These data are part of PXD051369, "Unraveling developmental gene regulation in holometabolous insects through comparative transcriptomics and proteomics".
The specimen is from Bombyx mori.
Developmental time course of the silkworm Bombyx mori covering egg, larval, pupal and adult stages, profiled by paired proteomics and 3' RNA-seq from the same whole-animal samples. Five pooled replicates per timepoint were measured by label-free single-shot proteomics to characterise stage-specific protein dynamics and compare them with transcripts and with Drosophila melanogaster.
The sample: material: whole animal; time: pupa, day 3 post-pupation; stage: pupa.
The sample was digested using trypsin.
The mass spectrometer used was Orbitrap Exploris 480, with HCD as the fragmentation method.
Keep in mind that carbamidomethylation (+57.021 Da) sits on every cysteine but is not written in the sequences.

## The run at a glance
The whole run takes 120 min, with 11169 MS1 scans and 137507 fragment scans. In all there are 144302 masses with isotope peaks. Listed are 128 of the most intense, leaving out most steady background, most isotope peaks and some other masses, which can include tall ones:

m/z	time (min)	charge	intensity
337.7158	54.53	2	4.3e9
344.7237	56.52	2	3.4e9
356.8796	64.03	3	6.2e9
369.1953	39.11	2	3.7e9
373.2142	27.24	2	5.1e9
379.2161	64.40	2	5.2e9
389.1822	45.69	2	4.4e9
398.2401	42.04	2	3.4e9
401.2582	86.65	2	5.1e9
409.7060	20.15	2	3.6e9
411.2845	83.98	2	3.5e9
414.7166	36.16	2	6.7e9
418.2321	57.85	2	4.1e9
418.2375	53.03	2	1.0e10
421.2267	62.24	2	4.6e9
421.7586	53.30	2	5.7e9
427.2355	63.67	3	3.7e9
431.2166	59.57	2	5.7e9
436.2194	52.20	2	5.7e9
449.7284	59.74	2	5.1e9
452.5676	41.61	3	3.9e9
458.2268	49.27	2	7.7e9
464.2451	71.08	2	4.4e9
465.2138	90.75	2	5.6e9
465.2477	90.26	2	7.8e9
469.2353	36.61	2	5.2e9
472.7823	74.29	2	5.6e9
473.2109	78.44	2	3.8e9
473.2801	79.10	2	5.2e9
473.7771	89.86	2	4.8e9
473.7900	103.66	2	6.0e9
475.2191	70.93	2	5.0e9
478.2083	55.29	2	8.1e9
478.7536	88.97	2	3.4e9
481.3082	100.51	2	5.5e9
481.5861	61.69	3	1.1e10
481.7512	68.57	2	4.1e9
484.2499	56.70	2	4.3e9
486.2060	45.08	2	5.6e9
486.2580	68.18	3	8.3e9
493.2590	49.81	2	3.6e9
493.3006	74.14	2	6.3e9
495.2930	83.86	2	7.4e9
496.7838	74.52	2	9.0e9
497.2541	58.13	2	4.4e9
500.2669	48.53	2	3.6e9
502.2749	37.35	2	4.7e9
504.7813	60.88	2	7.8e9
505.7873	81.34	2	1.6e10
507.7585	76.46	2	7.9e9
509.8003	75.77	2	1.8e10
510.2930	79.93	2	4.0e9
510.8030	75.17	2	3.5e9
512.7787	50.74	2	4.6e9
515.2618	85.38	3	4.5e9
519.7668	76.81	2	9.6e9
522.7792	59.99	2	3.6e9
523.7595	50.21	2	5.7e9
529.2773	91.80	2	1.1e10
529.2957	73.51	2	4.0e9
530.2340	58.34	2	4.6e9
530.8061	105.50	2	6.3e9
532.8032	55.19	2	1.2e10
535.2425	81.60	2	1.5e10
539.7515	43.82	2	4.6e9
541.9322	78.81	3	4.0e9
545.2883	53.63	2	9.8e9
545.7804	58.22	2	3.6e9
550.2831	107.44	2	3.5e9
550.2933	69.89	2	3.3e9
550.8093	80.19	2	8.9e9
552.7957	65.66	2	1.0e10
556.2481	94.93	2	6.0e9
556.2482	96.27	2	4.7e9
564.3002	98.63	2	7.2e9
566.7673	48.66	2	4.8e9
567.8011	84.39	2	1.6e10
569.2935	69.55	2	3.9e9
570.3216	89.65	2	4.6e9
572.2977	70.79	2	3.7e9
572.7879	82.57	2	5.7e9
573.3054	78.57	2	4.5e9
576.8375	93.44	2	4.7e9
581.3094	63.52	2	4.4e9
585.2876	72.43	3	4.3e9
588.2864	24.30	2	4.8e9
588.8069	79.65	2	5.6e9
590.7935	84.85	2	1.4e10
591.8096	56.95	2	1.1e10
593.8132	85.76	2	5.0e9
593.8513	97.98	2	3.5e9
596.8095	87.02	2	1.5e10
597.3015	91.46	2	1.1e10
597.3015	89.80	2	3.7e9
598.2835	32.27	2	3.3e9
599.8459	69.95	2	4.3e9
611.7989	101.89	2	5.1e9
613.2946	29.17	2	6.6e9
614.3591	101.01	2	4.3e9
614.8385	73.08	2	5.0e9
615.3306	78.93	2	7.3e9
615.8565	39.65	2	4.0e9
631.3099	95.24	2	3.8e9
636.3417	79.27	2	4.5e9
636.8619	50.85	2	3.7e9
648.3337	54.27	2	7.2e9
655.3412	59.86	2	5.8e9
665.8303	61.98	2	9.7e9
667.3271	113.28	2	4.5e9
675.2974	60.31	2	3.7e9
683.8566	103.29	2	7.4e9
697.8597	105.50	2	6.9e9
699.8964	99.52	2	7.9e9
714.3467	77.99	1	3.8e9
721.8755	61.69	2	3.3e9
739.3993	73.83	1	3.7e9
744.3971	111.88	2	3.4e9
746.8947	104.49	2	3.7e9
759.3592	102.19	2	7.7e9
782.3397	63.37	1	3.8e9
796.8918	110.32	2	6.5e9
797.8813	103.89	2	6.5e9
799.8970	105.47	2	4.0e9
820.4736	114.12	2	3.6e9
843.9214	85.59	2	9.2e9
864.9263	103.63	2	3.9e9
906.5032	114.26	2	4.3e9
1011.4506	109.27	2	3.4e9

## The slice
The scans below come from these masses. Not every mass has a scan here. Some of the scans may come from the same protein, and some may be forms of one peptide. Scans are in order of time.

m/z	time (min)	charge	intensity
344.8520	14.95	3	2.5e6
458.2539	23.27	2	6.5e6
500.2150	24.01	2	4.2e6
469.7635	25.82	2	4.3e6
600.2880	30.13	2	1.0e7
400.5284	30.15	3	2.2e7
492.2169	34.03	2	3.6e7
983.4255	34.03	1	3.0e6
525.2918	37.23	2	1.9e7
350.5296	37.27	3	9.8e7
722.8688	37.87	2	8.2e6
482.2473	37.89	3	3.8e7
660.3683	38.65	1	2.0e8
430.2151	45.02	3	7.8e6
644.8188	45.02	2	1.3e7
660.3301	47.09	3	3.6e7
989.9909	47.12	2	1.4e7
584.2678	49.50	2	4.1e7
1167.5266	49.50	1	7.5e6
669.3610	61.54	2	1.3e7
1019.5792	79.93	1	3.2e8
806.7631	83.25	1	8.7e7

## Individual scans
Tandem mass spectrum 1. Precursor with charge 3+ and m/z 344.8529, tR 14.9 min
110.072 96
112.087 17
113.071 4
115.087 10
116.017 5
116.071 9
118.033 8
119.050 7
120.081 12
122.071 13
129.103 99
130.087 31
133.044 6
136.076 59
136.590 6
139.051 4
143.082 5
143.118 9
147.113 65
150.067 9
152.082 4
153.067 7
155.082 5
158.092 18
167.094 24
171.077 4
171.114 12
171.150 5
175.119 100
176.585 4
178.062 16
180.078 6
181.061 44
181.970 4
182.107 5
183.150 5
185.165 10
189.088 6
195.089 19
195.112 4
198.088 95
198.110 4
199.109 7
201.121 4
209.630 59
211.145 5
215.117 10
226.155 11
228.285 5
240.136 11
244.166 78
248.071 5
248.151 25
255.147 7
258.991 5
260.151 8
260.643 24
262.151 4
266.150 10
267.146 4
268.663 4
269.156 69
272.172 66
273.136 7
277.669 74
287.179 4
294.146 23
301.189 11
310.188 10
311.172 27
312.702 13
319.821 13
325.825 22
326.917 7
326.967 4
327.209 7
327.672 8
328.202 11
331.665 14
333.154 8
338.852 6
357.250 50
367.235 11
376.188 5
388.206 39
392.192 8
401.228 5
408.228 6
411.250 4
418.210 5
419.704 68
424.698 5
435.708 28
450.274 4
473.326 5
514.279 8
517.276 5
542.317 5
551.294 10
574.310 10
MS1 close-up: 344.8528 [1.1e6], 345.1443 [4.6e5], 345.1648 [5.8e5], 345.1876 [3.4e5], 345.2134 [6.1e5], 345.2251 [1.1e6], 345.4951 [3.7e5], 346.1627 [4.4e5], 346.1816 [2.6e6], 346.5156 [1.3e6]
Proposed peptides:
* EKLEDSRR - likely
Source protein: Spectrin alpha chain (A0A8R2C711), if the peptide is right
Marked peaks: 112.087: imm(R-NH3); 158.092: y1-NH3; 175.119: y1; 209.630: y3^2; 240.136: b2-H2O; 267.146: y4^2; 331.665: y5^2; 338.852: parent-H2O^3; 388.206: y6^2; 401.228: y3-NH3

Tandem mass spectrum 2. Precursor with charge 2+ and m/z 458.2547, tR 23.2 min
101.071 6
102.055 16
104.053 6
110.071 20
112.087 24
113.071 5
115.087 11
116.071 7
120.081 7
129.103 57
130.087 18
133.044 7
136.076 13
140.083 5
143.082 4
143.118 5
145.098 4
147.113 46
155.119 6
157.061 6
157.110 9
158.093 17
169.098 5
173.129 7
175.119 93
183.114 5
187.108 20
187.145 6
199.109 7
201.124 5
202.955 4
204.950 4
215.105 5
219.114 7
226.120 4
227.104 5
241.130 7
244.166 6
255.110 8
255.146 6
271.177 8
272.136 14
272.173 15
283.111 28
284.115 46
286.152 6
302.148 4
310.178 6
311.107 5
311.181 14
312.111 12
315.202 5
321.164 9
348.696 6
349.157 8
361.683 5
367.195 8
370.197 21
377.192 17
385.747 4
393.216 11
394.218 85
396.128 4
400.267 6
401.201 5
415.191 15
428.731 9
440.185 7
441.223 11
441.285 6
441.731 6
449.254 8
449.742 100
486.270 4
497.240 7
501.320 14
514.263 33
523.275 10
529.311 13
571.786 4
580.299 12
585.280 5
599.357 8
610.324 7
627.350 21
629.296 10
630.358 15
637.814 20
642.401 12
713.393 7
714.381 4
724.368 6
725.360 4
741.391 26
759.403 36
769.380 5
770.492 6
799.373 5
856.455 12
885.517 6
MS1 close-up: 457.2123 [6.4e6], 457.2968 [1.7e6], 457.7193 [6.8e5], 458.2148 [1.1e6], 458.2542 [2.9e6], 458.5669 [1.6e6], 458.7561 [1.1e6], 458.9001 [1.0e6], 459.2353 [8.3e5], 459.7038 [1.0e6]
Proposed peptides:
* REEVLNR - near certain
Source protein: Spectrin alpha chain (A0A8R2C711)
Marked peaks: 102.055: imm(E); 112.087: imm(R-NH3); 157.110: y1-H2O; 158.093: y1-NH3; 175.119: y1; 272.136: y2-NH3; 286.152: b2; 415.191: b3; 449.254: parent-H2O^2; 449.742: parent-NH3^2; 486.270: a4; 497.240: b4-NH3; 501.320: y4; 514.263: b4; 599.357: a5; 610.324: b5-NH3; 627.350: b5; 630.358: y5; 713.393: a6; 724.368: b6-NH3; 741.391: b6; 759.403: y6

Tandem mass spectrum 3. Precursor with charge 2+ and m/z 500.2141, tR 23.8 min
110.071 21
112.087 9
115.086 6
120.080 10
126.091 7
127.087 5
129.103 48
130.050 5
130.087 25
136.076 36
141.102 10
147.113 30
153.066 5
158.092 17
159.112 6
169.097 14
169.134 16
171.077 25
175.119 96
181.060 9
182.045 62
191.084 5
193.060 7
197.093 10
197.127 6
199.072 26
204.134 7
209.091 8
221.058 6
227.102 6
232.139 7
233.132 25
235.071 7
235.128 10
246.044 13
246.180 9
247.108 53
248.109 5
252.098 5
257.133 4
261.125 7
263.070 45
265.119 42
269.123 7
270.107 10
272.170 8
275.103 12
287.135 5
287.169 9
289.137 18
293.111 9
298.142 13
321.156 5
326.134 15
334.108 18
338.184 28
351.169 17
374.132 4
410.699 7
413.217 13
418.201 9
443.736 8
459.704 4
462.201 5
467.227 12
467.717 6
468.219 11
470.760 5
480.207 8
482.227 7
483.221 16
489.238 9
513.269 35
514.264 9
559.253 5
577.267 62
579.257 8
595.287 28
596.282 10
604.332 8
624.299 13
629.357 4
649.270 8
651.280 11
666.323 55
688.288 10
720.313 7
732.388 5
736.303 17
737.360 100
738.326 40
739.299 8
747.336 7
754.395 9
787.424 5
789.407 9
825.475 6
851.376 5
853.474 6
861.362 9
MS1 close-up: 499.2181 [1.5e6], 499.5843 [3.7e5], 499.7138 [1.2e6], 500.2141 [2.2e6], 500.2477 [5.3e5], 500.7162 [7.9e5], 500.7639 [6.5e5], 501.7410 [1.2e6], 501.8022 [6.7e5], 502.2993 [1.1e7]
Proposed peptides:
* DM[Oxidation]AAQEYR - near certain
Source protein: Spectrin alpha chain (A0A8R2C711)
Marked peaks: 112.087: imm(R-NH3); 136.076: imm(Y); 158.092: y1-NH3; 175.119: y1; 199.072: b2-CH4SO; 263.070: b2; 270.107: b3-CH4SO; 321.156: y2-NH3; 334.108: b3; 338.184: y2; 467.227: y3; 468.219: parent-CH4SO^2; 595.287: y4; 666.323: y5; 737.360: y6

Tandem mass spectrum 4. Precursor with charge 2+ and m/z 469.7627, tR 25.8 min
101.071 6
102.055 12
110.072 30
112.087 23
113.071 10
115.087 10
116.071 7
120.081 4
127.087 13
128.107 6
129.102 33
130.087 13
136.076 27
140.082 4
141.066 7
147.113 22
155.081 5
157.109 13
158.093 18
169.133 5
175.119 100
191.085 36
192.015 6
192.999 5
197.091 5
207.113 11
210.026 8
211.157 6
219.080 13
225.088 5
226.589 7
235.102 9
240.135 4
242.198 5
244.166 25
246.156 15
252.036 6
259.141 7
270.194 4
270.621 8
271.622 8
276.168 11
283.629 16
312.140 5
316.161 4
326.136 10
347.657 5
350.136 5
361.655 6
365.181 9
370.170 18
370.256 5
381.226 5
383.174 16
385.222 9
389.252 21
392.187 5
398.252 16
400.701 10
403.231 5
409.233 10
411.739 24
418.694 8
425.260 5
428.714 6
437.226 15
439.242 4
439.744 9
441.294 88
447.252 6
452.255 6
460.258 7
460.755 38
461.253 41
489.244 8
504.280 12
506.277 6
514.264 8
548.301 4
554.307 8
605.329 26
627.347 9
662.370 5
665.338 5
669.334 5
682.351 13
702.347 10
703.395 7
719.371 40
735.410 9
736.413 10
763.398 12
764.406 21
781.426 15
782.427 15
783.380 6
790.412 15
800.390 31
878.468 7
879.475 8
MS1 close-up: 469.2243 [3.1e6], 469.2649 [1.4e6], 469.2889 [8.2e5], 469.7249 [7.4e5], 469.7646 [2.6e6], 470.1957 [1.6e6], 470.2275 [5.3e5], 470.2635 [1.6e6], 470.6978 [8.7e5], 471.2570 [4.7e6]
Proposed peptides:
* RLDELHR - near certain
Source protein: Spectrin alpha chain (A0A8R2C711)
Marked peaks: 102.055: imm(E); 110.072: imm(H); 112.087: imm(R-NH3); 157.109: y1-H2O; 158.093: y1-NH3; 175.119: y1; 242.198: a2; 270.194: b2; 385.222: b3; 425.260: y3; 460.755: parent-H2O^2; 461.253: parent-NH3^2; 514.264: b4; 554.307: y4; 627.347: b5; 669.334: y5; 736.413: a6; 764.406: b6; 782.427: y6
Likely co-fragmented peptide: M[Oxidation]ANTDLTR, 2+, precursor 469.22. Ions: 219.080: b2; 276.168: y2; 389.252: y3; 504.280: y4; 605.329: y5; 719.371: y6; 790.412: y7

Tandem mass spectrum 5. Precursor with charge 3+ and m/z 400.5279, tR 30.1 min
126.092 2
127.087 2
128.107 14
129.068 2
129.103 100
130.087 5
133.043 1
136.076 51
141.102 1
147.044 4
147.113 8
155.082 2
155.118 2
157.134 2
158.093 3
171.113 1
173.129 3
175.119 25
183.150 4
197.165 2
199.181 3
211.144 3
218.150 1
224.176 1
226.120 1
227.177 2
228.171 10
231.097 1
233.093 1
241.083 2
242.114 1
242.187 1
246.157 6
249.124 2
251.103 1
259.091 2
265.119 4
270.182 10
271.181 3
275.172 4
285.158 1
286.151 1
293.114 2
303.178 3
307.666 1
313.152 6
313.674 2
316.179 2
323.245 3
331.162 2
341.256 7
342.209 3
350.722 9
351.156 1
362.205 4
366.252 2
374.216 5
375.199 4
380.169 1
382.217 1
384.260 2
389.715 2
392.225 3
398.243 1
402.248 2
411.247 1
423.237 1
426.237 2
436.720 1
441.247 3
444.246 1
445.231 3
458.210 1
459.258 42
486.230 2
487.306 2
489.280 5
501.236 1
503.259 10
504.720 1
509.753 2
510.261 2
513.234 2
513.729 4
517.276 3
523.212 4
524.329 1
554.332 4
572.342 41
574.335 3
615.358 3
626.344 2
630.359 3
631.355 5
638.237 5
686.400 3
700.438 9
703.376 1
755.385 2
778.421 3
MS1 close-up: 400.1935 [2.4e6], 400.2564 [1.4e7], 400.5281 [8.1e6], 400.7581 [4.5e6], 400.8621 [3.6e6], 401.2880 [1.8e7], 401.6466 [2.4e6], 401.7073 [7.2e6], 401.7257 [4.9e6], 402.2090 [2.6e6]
Proposed peptides:
* YEEFKQEAR - near certain
Source protein: Spectrin alpha chain (A0A8R2C711)
Marked peaks: 136.076: imm(Y); 158.093: y1-NH3; 175.119: y1; 246.157: y2; 265.119: a2; 293.114: b2; 307.666: y5-NH3^2; 316.179: y5^2; 375.199: y3; 389.715: y6^2; 445.231: y7-H2O^2; 486.230: y4-NH3; 503.259: y4; 504.720: b8-NH3^2; 509.753: y8-H2O^2; 513.234: b8^2; 631.355: y5; 778.421: y6

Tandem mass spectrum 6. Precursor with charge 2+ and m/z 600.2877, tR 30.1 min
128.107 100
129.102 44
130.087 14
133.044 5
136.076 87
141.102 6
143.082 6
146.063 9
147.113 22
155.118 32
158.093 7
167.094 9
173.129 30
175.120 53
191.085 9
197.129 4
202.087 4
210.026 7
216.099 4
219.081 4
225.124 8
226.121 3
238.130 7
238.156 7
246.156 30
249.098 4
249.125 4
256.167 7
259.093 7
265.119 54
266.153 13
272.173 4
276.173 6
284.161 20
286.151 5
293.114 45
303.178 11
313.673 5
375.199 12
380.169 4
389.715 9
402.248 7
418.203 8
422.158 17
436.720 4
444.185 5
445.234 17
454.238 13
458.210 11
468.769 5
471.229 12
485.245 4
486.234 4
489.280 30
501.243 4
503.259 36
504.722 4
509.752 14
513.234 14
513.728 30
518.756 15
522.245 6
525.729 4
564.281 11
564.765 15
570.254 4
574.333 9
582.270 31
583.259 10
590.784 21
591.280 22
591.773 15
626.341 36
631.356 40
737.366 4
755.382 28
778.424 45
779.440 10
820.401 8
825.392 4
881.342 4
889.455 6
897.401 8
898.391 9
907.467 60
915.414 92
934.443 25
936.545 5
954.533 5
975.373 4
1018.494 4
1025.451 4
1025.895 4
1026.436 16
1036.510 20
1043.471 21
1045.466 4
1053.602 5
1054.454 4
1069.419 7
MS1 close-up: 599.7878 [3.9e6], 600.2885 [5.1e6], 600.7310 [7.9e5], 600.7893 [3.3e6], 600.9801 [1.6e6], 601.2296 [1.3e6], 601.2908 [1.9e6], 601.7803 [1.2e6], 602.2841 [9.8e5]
The same neutral mass as scan 5, in a different charge state and at about the same time. Recurring here: that scan's b8^2, y1, y2, y3, y4, y5, y6 and y6^2.
Proposed peptides:
* YEEFKQEAR - near certain
Source protein: Spectrin alpha chain (A0A8R2C711)
Marked peaks: 136.076: imm(Y); 158.093: y1-NH3; 175.120: y1; 246.156: y2; 259.093: int(EE); 265.119: a2; 276.173: int(FK); 293.114: b2; 375.199: y3; 389.715: y6^2; 422.158: b3; 445.234: y7-H2O^2; 454.238: y7^2; 485.245: y4-H2O; 486.234: y4-NH3; 503.259: y4; 504.722: b8-NH3^2; 509.752: y8-H2O^2; 513.234: b8^2; 518.756: y8^2; 591.280: parent-H2O^2; 591.773: parent-NH3^2; 631.356: y5; 778.424: y6; 889.455: y7-H2O; 907.467: y7; 1018.494: y8-H2O; 1036.510: y8

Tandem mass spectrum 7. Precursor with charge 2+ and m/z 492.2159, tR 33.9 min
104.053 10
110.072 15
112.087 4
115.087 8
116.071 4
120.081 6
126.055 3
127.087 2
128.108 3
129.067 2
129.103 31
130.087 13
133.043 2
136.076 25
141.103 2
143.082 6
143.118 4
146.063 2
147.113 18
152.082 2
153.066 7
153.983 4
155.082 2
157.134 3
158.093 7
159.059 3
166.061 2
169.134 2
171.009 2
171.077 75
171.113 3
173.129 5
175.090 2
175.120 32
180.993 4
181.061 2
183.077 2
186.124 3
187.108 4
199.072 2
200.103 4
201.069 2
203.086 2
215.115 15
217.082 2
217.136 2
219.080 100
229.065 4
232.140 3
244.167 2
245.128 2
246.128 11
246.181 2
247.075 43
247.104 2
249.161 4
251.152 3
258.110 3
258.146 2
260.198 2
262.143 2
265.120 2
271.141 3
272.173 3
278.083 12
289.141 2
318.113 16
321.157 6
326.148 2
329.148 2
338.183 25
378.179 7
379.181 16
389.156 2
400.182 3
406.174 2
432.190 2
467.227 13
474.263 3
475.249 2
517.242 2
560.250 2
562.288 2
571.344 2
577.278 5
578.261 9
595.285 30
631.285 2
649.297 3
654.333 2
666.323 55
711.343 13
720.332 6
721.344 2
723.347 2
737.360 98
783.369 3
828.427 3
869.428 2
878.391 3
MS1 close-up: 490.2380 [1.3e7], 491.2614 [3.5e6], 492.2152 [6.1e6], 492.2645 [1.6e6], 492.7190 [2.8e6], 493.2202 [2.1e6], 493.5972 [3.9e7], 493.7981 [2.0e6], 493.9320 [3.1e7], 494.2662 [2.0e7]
Compared with scan 3, the neutral mass is about 16.00 Da lighter. Shared peaks include that scan's y1, y2, y3, y4, y5 and y6. Shifted by that mass: scan 3's b2 to 247.075, b3 to 318.113.
Proposed peptides:
* DMAAQEYR - near certain
Source protein: Spectrin alpha chain (A0A8R2C711)
Marked peaks: 104.053: imm(M); 112.087: imm(R-NH3); 115.087: int(AA-CO); 136.076: imm(Y); 143.082: int(AA); 158.093: y1-NH3; 175.090: int(MA-CO); 175.120: y1; 200.103: int(AQ); 203.086: int(MA); 219.080: a2; 229.065: b2-H2O; 247.075: b2; 258.110: int(QE); 271.141: int(AAQ); 289.141: y4-H2O^2; 318.113: b3; 321.157: y2-NH3; 329.148: int(AQE); 338.183: y2; 400.182: int(AAQE); 467.227: y3; 577.278: y4-H2O; 578.261: y4-NH3; 595.285: y4; 649.297: y5-NH3; 666.323: y5; 720.332: y6-NH3; 737.360: y6

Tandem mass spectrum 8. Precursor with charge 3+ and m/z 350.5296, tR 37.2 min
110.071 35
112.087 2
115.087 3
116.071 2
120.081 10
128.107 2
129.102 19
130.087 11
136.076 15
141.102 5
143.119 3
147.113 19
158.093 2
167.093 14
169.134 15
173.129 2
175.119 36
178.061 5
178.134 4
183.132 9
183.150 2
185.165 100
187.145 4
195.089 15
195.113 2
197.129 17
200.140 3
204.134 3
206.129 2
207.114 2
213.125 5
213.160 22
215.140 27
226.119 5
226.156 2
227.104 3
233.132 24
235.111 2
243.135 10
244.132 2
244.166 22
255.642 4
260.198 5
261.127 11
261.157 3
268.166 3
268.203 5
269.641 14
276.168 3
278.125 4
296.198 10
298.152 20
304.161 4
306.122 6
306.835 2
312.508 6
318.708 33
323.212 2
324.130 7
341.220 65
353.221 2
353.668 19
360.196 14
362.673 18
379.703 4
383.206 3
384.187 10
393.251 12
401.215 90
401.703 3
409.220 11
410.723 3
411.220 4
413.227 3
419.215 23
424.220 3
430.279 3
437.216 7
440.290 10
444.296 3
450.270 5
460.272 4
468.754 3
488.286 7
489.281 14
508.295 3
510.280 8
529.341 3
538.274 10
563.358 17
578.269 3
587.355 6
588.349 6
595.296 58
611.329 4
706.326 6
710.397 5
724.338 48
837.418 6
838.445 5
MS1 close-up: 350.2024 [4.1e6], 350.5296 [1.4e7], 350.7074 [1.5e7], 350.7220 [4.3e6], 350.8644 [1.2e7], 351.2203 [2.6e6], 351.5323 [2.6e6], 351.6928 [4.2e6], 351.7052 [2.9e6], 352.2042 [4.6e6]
Proposed peptides:
* LVLEGHPER - near certain
Source protein: Spectrin alpha chain (A0A8R2C711)
Marked peaks: 110.071: imm(H); 112.087: imm(R-NH3); 158.093: y1-NH3; 167.093: int(GH-CO); 175.119: y1; 185.165: a2; 195.089: int(GH); 213.160: b2; 215.140: int(LE-CO); 227.104: int(PE); 243.135: int(LE); 261.127: y4-NH3^2; 269.641: y4^2; 298.152: y5^2; 304.161: y2; 306.122: int(EGH-H2O); 324.130: int(EGH); 353.668: y6-H2O^2; 362.673: y6^2; 383.206: y3-H2O; 384.187: y3-NH3; 401.215: y3; 419.215: y7^2; 437.216: int(LEGH); 468.754: y8^2; 538.274: y4; 578.269: y5-NH3; 595.296: y5; 706.326: y6-H2O; 724.338: y6; 837.418: y7

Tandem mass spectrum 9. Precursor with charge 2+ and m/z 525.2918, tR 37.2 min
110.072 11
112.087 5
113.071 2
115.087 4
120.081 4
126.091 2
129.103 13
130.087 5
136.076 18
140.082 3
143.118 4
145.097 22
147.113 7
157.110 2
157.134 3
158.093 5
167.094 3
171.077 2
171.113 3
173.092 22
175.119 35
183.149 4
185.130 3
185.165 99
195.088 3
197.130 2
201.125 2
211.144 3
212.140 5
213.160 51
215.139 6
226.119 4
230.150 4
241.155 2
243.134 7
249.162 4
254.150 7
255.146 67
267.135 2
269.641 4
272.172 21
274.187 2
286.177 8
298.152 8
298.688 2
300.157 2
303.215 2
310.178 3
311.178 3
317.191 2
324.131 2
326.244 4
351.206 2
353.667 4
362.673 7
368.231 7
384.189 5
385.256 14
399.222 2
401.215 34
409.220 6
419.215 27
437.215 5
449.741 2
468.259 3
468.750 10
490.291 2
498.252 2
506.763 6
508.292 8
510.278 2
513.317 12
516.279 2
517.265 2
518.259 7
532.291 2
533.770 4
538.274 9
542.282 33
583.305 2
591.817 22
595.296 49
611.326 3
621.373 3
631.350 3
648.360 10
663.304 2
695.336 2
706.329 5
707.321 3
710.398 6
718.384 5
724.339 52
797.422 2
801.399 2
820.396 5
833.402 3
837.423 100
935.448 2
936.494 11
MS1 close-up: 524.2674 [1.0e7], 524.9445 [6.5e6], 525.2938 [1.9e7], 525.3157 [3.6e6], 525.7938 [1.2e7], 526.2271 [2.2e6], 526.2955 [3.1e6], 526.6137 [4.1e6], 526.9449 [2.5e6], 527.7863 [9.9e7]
The same neutral mass as scan 8, in a different charge state and at about the same time. Shared peaks include scan 8's y4^2, y5, y5^2, y6, y6^2, y7, y7^2 and y8^2.
Proposed peptides:
* LVLEGHPER - near certain
Source protein: Spectrin alpha chain (A0A8R2C711)
Marked peaks: 110.072: imm(H); 112.087: imm(R-NH3); 157.110: y1-H2O; 158.093: y1-NH3; 167.094: int(GH-CO); 175.119: y1; 185.165: a2; 195.088: int(GH); 213.160: b2; 215.139: int(LE-CO); 243.134: int(LE); 269.641: y4^2; 298.152: y5^2; 300.157: int(LEG); 324.131: int(EGH); 326.244: b3; 353.667: y6-H2O^2; 362.673: y6^2; 384.189: y3-NH3; 399.222: int(VLEG); 401.215: y3; 419.215: y7^2; 437.215: int(LEGH); 468.750: y8^2; 538.274: y4; 595.296: y5; 706.329: y6-H2O; 724.339: y6; 820.396: y7-NH3; 837.423: y7; 936.494: y8

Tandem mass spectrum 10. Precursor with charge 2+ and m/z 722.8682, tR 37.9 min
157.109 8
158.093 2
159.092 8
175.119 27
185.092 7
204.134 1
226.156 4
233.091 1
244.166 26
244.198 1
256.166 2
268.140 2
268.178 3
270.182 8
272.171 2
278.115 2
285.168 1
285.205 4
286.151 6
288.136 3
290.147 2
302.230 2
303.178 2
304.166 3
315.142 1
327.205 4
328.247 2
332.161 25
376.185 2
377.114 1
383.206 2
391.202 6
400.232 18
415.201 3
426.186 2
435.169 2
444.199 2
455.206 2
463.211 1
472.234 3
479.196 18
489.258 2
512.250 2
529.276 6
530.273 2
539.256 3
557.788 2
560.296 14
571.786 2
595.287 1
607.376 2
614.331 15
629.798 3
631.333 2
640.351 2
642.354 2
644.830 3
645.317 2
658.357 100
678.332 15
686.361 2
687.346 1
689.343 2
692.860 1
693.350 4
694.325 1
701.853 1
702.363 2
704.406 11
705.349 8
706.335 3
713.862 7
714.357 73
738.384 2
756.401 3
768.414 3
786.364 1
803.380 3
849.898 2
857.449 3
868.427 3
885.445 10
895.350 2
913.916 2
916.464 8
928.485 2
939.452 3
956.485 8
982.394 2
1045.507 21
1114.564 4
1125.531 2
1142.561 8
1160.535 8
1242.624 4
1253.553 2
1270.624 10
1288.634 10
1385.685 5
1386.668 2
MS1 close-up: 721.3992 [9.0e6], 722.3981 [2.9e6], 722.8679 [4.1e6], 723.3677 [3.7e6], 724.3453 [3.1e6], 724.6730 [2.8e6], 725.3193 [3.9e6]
Proposed peptides:
* RKDELNEAWQR - near certain
Source protein: Spectrin alpha chain (A0A8R2C711)
Marked peaks: 157.109: y1-H2O; 158.093: y1-NH3; 159.092: imm(W); 175.119: y1; 268.178: b2-NH3; 285.168: y2-H2O; 285.205: b2; 286.151: y2-NH3; 303.178: y2; 383.206: b3-NH3; 400.232: b3; 472.234: y3-NH3; 489.258: y3; 512.250: b4-NH3; 529.276: b4; 560.296: y4; 571.786: b9^2; 642.354: b5; 689.343: y5; 713.862: parent-H2O^2; 714.357: parent-NH3^2; 738.384: b6-H2O; 756.401: b6; 786.364: y6-NH3; 803.380: y6; 857.449: a7; 868.427: b7-NH3; 885.445: b7; 916.464: y7; 928.485: a8; 939.452: b8-NH3; 956.485: b8; 1045.507: y8; 1114.564: a9; 1125.531: b9-NH3; 1142.561: b9; 1160.535: y9; 1242.624: a10; 1270.624: b10; 1288.634: y10

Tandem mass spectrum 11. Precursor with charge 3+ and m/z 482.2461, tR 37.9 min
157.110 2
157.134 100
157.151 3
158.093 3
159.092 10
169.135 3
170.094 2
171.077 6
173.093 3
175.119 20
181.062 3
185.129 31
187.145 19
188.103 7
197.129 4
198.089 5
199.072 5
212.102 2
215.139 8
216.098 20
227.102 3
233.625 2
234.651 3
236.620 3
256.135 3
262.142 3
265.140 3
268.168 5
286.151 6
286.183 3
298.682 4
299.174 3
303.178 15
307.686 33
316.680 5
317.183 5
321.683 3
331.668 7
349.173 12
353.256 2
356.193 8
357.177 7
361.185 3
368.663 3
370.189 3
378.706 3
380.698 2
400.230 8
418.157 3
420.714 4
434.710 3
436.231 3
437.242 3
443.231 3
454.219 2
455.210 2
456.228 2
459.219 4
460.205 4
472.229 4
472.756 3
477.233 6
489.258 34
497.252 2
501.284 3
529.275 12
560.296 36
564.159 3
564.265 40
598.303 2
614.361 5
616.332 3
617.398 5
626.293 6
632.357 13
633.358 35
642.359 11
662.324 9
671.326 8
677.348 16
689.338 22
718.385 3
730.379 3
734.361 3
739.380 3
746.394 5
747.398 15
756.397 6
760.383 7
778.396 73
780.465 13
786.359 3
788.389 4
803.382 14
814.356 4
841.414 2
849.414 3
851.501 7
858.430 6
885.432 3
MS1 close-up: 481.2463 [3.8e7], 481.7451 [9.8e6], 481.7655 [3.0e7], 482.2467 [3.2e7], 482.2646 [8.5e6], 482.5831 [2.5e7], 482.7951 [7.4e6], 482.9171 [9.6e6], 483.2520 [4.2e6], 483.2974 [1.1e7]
The same neutral mass as scan 10, at another charge and at about the same time. The peaks in common include that scan's b5, b6, y1, y2, y3, y4, y5 and y6.
Proposed peptides:
* RKDELNEAWQR - very likely
Source protein: Spectrin alpha chain (A0A8R2C711)
Marked peaks: 157.110: y1-H2O; 158.093: y1-NH3; 159.092: imm(W); 175.119: y1; 236.620: y3-NH3^2; 256.135: b4-H2O^2; 265.140: b4^2; 286.151: y2-NH3; 303.178: y2; 321.683: b5^2; 357.177: int(ELN); 370.189: b6-NH3^2; 378.706: b6^2; 400.230: b3; 434.710: b7-NH3^2; 472.229: y3-NH3; 489.258: y3; 529.275: b4; 560.296: y4; 614.361: a5; 642.359: b5; 671.326: y5-H2O; 689.338: y5; 739.380: b6-NH3; 756.397: b6; 786.359: y6-NH3; 803.382: y6
Likely co-fragmented peptide: AITLSQSDK, 2+, precursor 481.76. Ions: 185.129: b2; 262.142: y2; 349.173: y3; 477.233: y4; 564.265: y5; 677.348: y6; 778.396: y7

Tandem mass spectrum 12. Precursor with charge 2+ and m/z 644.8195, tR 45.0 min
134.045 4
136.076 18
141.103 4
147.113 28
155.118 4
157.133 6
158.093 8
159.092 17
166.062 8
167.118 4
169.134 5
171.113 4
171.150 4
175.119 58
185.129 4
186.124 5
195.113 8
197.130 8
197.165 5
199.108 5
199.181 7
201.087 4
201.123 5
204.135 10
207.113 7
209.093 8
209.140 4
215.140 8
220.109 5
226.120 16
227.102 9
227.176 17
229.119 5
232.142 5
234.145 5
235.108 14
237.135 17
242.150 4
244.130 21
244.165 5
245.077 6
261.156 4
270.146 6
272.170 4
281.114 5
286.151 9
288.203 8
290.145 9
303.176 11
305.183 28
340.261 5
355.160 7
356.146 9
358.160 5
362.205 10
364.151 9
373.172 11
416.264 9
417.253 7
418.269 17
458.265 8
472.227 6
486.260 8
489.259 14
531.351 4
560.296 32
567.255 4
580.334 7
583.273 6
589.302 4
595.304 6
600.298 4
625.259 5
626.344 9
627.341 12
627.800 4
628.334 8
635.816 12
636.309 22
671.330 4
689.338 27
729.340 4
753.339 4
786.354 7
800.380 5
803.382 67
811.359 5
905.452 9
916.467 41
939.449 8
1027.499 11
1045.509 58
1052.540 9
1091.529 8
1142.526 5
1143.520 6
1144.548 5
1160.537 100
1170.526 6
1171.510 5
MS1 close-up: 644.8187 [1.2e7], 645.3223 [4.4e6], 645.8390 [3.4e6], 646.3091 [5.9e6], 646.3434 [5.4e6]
Against scan 11, the neutral mass is about 156.09 Da lighter. Shared peaks include that scan's y1, y2, y3, y4, y5 and y6. Moved by the same mass: scan 11's b3 to 244.130 (b2 here), b5 to 486.260 (b4 here), b6 to 600.298 (b5 here).
Proposed peptides:
* KDELNEAWQR - near certain
Source protein: Spectrin alpha chain (A0A8R2C711)
Marked peaks: 158.093: y1-NH3; 159.092: imm(W); 175.119: y1; 201.087: int(EA); 226.120: b2-H2O; 227.102: b2-NH3; 244.130: b2; 245.077: int(DE); 286.151: y2-NH3; 303.176: y2; 355.160: b3-H2O; 356.146: b3-NH3; 358.160: int(DEL); 373.172: b3; 458.265: a4; 472.227: y3-NH3; 486.260: b4; 489.259: y3; 560.296: y4; 583.273: b5-NH3; 600.298: b5; 635.816: parent-H2O^2; 636.309: parent-NH3^2; 671.330: y5-H2O; 689.338: y5; 729.340: b6; 786.354: y6-NH3; 800.380: b7; 803.382: y6; 916.467: y7; 1027.499: y8-H2O; 1045.509: y8; 1142.526: y9-H2O; 1143.520: y9-NH3; 1160.537: y9

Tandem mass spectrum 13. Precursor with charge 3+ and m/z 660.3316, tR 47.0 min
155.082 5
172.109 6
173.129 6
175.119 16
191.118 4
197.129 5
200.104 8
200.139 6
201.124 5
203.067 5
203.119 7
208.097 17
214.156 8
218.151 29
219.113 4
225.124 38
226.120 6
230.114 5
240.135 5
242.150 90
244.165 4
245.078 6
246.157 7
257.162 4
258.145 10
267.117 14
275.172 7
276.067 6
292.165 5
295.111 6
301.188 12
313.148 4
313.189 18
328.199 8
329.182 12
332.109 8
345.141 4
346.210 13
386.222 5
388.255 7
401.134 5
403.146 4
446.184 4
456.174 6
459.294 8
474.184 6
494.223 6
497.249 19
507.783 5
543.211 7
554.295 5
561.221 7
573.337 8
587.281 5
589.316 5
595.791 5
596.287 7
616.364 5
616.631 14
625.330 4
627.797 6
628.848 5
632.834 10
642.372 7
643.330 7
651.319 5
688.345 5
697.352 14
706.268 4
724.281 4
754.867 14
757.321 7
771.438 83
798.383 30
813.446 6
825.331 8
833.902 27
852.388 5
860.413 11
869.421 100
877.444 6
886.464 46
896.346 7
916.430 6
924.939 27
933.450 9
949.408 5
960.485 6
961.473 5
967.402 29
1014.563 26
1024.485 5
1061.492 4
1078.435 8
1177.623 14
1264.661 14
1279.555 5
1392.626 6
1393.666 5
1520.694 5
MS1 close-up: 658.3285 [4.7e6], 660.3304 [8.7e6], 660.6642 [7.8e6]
Proposed peptides:
* LQAASDESYKDPTNLQAK - near certain
Source protein: Spectrin alpha chain (A0A8R2C711)
Marked peaks: 172.109: int(QA-CO); 200.104: int(QA); 200.139: y2-H2O; 201.124: y2-NH3; 203.067: int(SD); 214.156: a2; 218.151: y2; 225.124: b2-NH3; 230.114: int(AAS); 242.150: b2; 245.078: int(DE); 292.165: int(YK); 313.189: b3; 328.199: y3-H2O; 329.182: y3-NH3; 332.109: int(SDE); 345.141: int(AASD); 346.210: y3; 386.222: y7^2; 403.146: int(ASDE); 459.294: y4; 494.223: int(SYKD); 507.783: y9^2; 554.295: int(PTNLQ); 573.337: y5; 589.316: y10^2; 625.330: int(PTNLQA); 632.834: y11^2; 688.345: y12-H2O^2; 697.352: y12^2; 754.867: y13^2; 771.438: y7; 798.383: y14^2; 833.902: y15^2; 860.413: y16-H2O^2; 869.421: y16^2; 886.464: y8; 924.939: y17-NH3^2; 933.450: y17^2; 1014.563: y9; 1177.623: y10; 1264.661: y11; 1520.694: b14

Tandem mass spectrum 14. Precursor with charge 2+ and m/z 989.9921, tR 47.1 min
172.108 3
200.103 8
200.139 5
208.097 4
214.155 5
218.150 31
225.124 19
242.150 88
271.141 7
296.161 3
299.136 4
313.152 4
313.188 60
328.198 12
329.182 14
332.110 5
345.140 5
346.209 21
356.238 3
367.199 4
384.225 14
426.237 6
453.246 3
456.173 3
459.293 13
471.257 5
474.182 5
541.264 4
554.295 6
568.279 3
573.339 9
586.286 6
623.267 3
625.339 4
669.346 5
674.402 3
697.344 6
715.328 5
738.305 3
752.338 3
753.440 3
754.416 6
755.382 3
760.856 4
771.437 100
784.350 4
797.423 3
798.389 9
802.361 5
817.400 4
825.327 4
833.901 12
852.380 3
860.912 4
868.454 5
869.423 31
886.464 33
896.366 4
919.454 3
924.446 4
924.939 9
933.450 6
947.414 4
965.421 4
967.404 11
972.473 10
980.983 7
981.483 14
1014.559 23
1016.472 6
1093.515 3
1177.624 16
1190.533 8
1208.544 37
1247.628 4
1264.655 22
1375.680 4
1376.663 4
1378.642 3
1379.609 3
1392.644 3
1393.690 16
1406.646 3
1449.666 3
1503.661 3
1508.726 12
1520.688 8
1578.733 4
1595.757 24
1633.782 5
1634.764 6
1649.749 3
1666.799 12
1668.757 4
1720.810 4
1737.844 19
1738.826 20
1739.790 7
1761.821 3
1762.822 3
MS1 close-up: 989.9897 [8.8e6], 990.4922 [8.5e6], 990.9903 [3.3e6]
The same neutral mass as scan 13, at another charge and at about the same time. The peaks in common include scan 13's y8, y9, y10, y11, y14^2, y15^2, y16^2 and y17^2.
Proposed peptides:
* LQAASDESYKDPTNLQAK - near certain
Source protein: Spectrin alpha chain (A0A8R2C711)
Marked peaks: 172.108: int(QA-CO); 200.103: int(QA); 200.139: y2-H2O; 214.155: a2; 218.150: y2; 225.124: b2-NH3; 242.150: b2; 271.141: int(QAA); 296.161: b3-NH3; 313.152: int(PTN); 313.188: b3; 328.198: y3-H2O; 329.182: y3-NH3; 332.110: int(SDE); 345.140: int(AASD); 346.209: y3; 367.199: b4-NH3; 384.225: b4; 426.237: int(PTNL); 453.246: b5-H2O; 459.293: y4; 471.257: b5; 554.295: int(PTNLQ); 568.279: b6-H2O; 573.339: y5; 586.286: b6; 715.328: b7; 752.338: b14-NH3^2; 754.416: y7-NH3; 760.856: b14^2; 771.437: y7; 784.350: b8-H2O; 798.389: y14^2; 802.361: b8; 833.901: y15^2; 860.912: y16-NH3^2; 868.454: y8-H2O; 869.423: y16^2; 886.464: y8; 924.446: y17-H2O^2; 924.939: y17-NH3^2; 933.450: y17^2; 947.414: b9-H2O; 965.421: b9; 980.983: parent-H2O^2; 981.483: parent-NH3^2; 1014.559: y9; 1093.515: b10; 1177.624: y10; 1190.533: b11-H2O; 1208.544: b11; 1247.628: y11-NH3; 1264.655: y11; 1375.680: y12-H2O; 1376.663: y12-NH3; 1378.642: a13; 1393.690: y12; 1406.646: b13; 1503.661: b14-NH3; 1508.726: y13; 1520.688: b14; 1578.733: y14-NH3; 1595.757: y14; 1633.782: b15; 1666.799: y15; 1720.810: y16-NH3; 1737.844: y16; 1761.821: b16; 1762.822: b16 isotope

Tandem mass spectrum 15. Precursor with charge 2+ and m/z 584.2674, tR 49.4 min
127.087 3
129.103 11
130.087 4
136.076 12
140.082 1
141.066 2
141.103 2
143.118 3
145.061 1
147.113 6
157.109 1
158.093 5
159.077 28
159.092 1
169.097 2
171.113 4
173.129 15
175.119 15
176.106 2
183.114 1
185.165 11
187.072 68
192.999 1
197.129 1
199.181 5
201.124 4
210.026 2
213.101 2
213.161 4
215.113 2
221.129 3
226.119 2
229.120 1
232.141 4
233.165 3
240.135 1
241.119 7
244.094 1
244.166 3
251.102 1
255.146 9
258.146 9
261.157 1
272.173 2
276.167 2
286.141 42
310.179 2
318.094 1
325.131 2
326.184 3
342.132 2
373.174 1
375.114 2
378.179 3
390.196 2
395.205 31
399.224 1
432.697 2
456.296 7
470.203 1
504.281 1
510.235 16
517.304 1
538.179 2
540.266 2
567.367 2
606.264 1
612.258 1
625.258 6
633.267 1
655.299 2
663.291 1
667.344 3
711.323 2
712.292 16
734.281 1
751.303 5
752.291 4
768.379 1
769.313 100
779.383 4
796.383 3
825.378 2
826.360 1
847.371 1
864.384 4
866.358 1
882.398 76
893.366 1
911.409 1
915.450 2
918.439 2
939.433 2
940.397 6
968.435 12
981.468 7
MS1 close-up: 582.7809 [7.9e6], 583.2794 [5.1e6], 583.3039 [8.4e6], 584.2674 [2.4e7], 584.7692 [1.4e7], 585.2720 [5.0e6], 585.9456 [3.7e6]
Proposed peptides:
* DAVLGSDDYGR - near certain
Source protein: Spectrin alpha chain (A0A8R2C711)
Marked peaks: 136.076: imm(Y); 143.118: int(AV-CO); 145.061: int(GS); 157.109: y1-H2O; 158.093: y1-NH3; 159.077: a2; 171.113: int(AV); 175.119: y1; 185.165: int(VL-CO); 187.072: b2; 213.161: int(VL); 215.113: y2-NH3; 232.141: y2; 258.146: a3; 286.141: b3; 318.094: int(SDD); 373.174: int(LGSD); 375.114: int(GSDD); 378.179: y3-NH3; 395.205: y3; 399.224: b4; 432.697: y8-H2O^2; 510.235: y4; 625.258: y5; 712.292: y6; 751.303: y7-H2O; 752.291: y7-NH3; 769.313: y7; 864.384: y8-H2O; 882.398: y8; 981.468: y9

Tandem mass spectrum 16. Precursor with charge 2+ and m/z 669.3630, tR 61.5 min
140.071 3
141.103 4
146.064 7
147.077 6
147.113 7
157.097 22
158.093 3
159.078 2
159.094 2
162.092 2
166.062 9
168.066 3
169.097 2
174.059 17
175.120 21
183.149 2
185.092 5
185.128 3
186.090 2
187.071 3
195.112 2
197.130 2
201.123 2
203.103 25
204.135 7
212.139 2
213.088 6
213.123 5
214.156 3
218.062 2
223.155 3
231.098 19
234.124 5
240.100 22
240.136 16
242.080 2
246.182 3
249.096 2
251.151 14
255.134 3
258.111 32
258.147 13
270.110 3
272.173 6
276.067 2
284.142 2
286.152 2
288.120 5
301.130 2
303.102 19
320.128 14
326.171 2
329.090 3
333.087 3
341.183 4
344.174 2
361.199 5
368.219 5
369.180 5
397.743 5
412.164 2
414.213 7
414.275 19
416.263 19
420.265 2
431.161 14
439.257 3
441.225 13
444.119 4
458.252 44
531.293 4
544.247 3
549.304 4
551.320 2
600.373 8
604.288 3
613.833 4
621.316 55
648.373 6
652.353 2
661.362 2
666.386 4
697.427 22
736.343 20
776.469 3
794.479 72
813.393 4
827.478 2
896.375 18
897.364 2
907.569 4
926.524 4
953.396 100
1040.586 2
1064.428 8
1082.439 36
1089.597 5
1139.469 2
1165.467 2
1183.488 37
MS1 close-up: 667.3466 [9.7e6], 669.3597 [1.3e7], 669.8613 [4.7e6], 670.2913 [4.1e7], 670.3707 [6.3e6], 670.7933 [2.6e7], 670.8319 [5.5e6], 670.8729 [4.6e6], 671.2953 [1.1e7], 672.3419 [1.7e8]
Proposed peptides:
* [Acetyl]-MEQIPPPKEVK - near certain
Source protein: Spectrin alpha chain (A0A8R2C711)
Marked peaks: 146.064: a1; 147.113: y1; 174.059: b1; 246.182: y2; 303.102: b2; 397.743: y7^2; 431.161: b3; 544.247: b4; 600.373: y5; 697.427: y6; 776.469: y7-H2O; 794.479: y7; 907.569: y8
Likely co-fragmented peptide: GVTEGCDYPWR, 2+, precursor 670.29. Ions: 157.097: b2; 175.120: y1; 258.147: b3; 361.199: y2; 458.252: y3; 621.316: y4; 736.343: y5; 896.375: y6; 953.396: y7; 1082.439: y8; 1165.467: b10; 1183.488: y9

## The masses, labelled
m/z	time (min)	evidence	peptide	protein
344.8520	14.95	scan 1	EKLEDSRR (uncertain)	Spectrin alpha chain (A0A8R2C711), if the peptide is right
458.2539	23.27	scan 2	REEVLNR	Spectrin alpha chain (A0A8R2C711)
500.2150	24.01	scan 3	DM[Oxidation]AAQEYR	Spectrin alpha chain (A0A8R2C711)
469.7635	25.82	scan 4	RLDELHR	Spectrin alpha chain (A0A8R2C711)
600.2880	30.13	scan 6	YEEFKQEAR	Spectrin alpha chain (A0A8R2C711)
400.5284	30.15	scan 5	YEEFKQEAR	Spectrin alpha chain (A0A8R2C711)
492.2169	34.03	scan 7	DMAAQEYR	Spectrin alpha chain (A0A8R2C711)
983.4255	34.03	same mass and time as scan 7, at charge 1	DMAAQEYR	Spectrin alpha chain (A0A8R2C711)
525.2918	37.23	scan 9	LVLEGHPER	Spectrin alpha chain (A0A8R2C711)
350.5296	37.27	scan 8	LVLEGHPER	Spectrin alpha chain (A0A8R2C711)
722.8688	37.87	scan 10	RKDELNEAWQR	Spectrin alpha chain (A0A8R2C711)
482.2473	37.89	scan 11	RKDELNEAWQR	Spectrin alpha chain (A0A8R2C711)
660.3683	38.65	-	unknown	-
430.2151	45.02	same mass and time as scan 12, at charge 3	KDELNEAWQR	Spectrin alpha chain (A0A8R2C711)
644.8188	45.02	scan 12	KDELNEAWQR	Spectrin alpha chain (A0A8R2C711)
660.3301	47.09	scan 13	LQAASDESYKDPTNLQAK	Spectrin alpha chain (A0A8R2C711)
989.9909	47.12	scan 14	LQAASDESYKDPTNLQAK	Spectrin alpha chain (A0A8R2C711)
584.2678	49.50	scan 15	DAVLGSDDYGR	Spectrin alpha chain (A0A8R2C711)
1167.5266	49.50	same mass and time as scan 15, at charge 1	DAVLGSDDYGR	Spectrin alpha chain (A0A8R2C711)
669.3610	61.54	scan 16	[Acetyl]-MEQIPPPKEVK	Spectrin alpha chain (A0A8R2C711)
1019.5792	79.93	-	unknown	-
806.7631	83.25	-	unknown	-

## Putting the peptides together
- Scans 2, 3, 4, 5, 6, 7, 8, 9, 10, 11, 12, 13, 14, 15 and 16: 10 peptides of Spectrin alpha chain (A0A8R2C711). These scans cover residues 1-11, 23-38, 68-85, 127-133, 201-208, 219-227, 233-243 and 279-289 of its 2444 residues. Scan 1 may belong here too.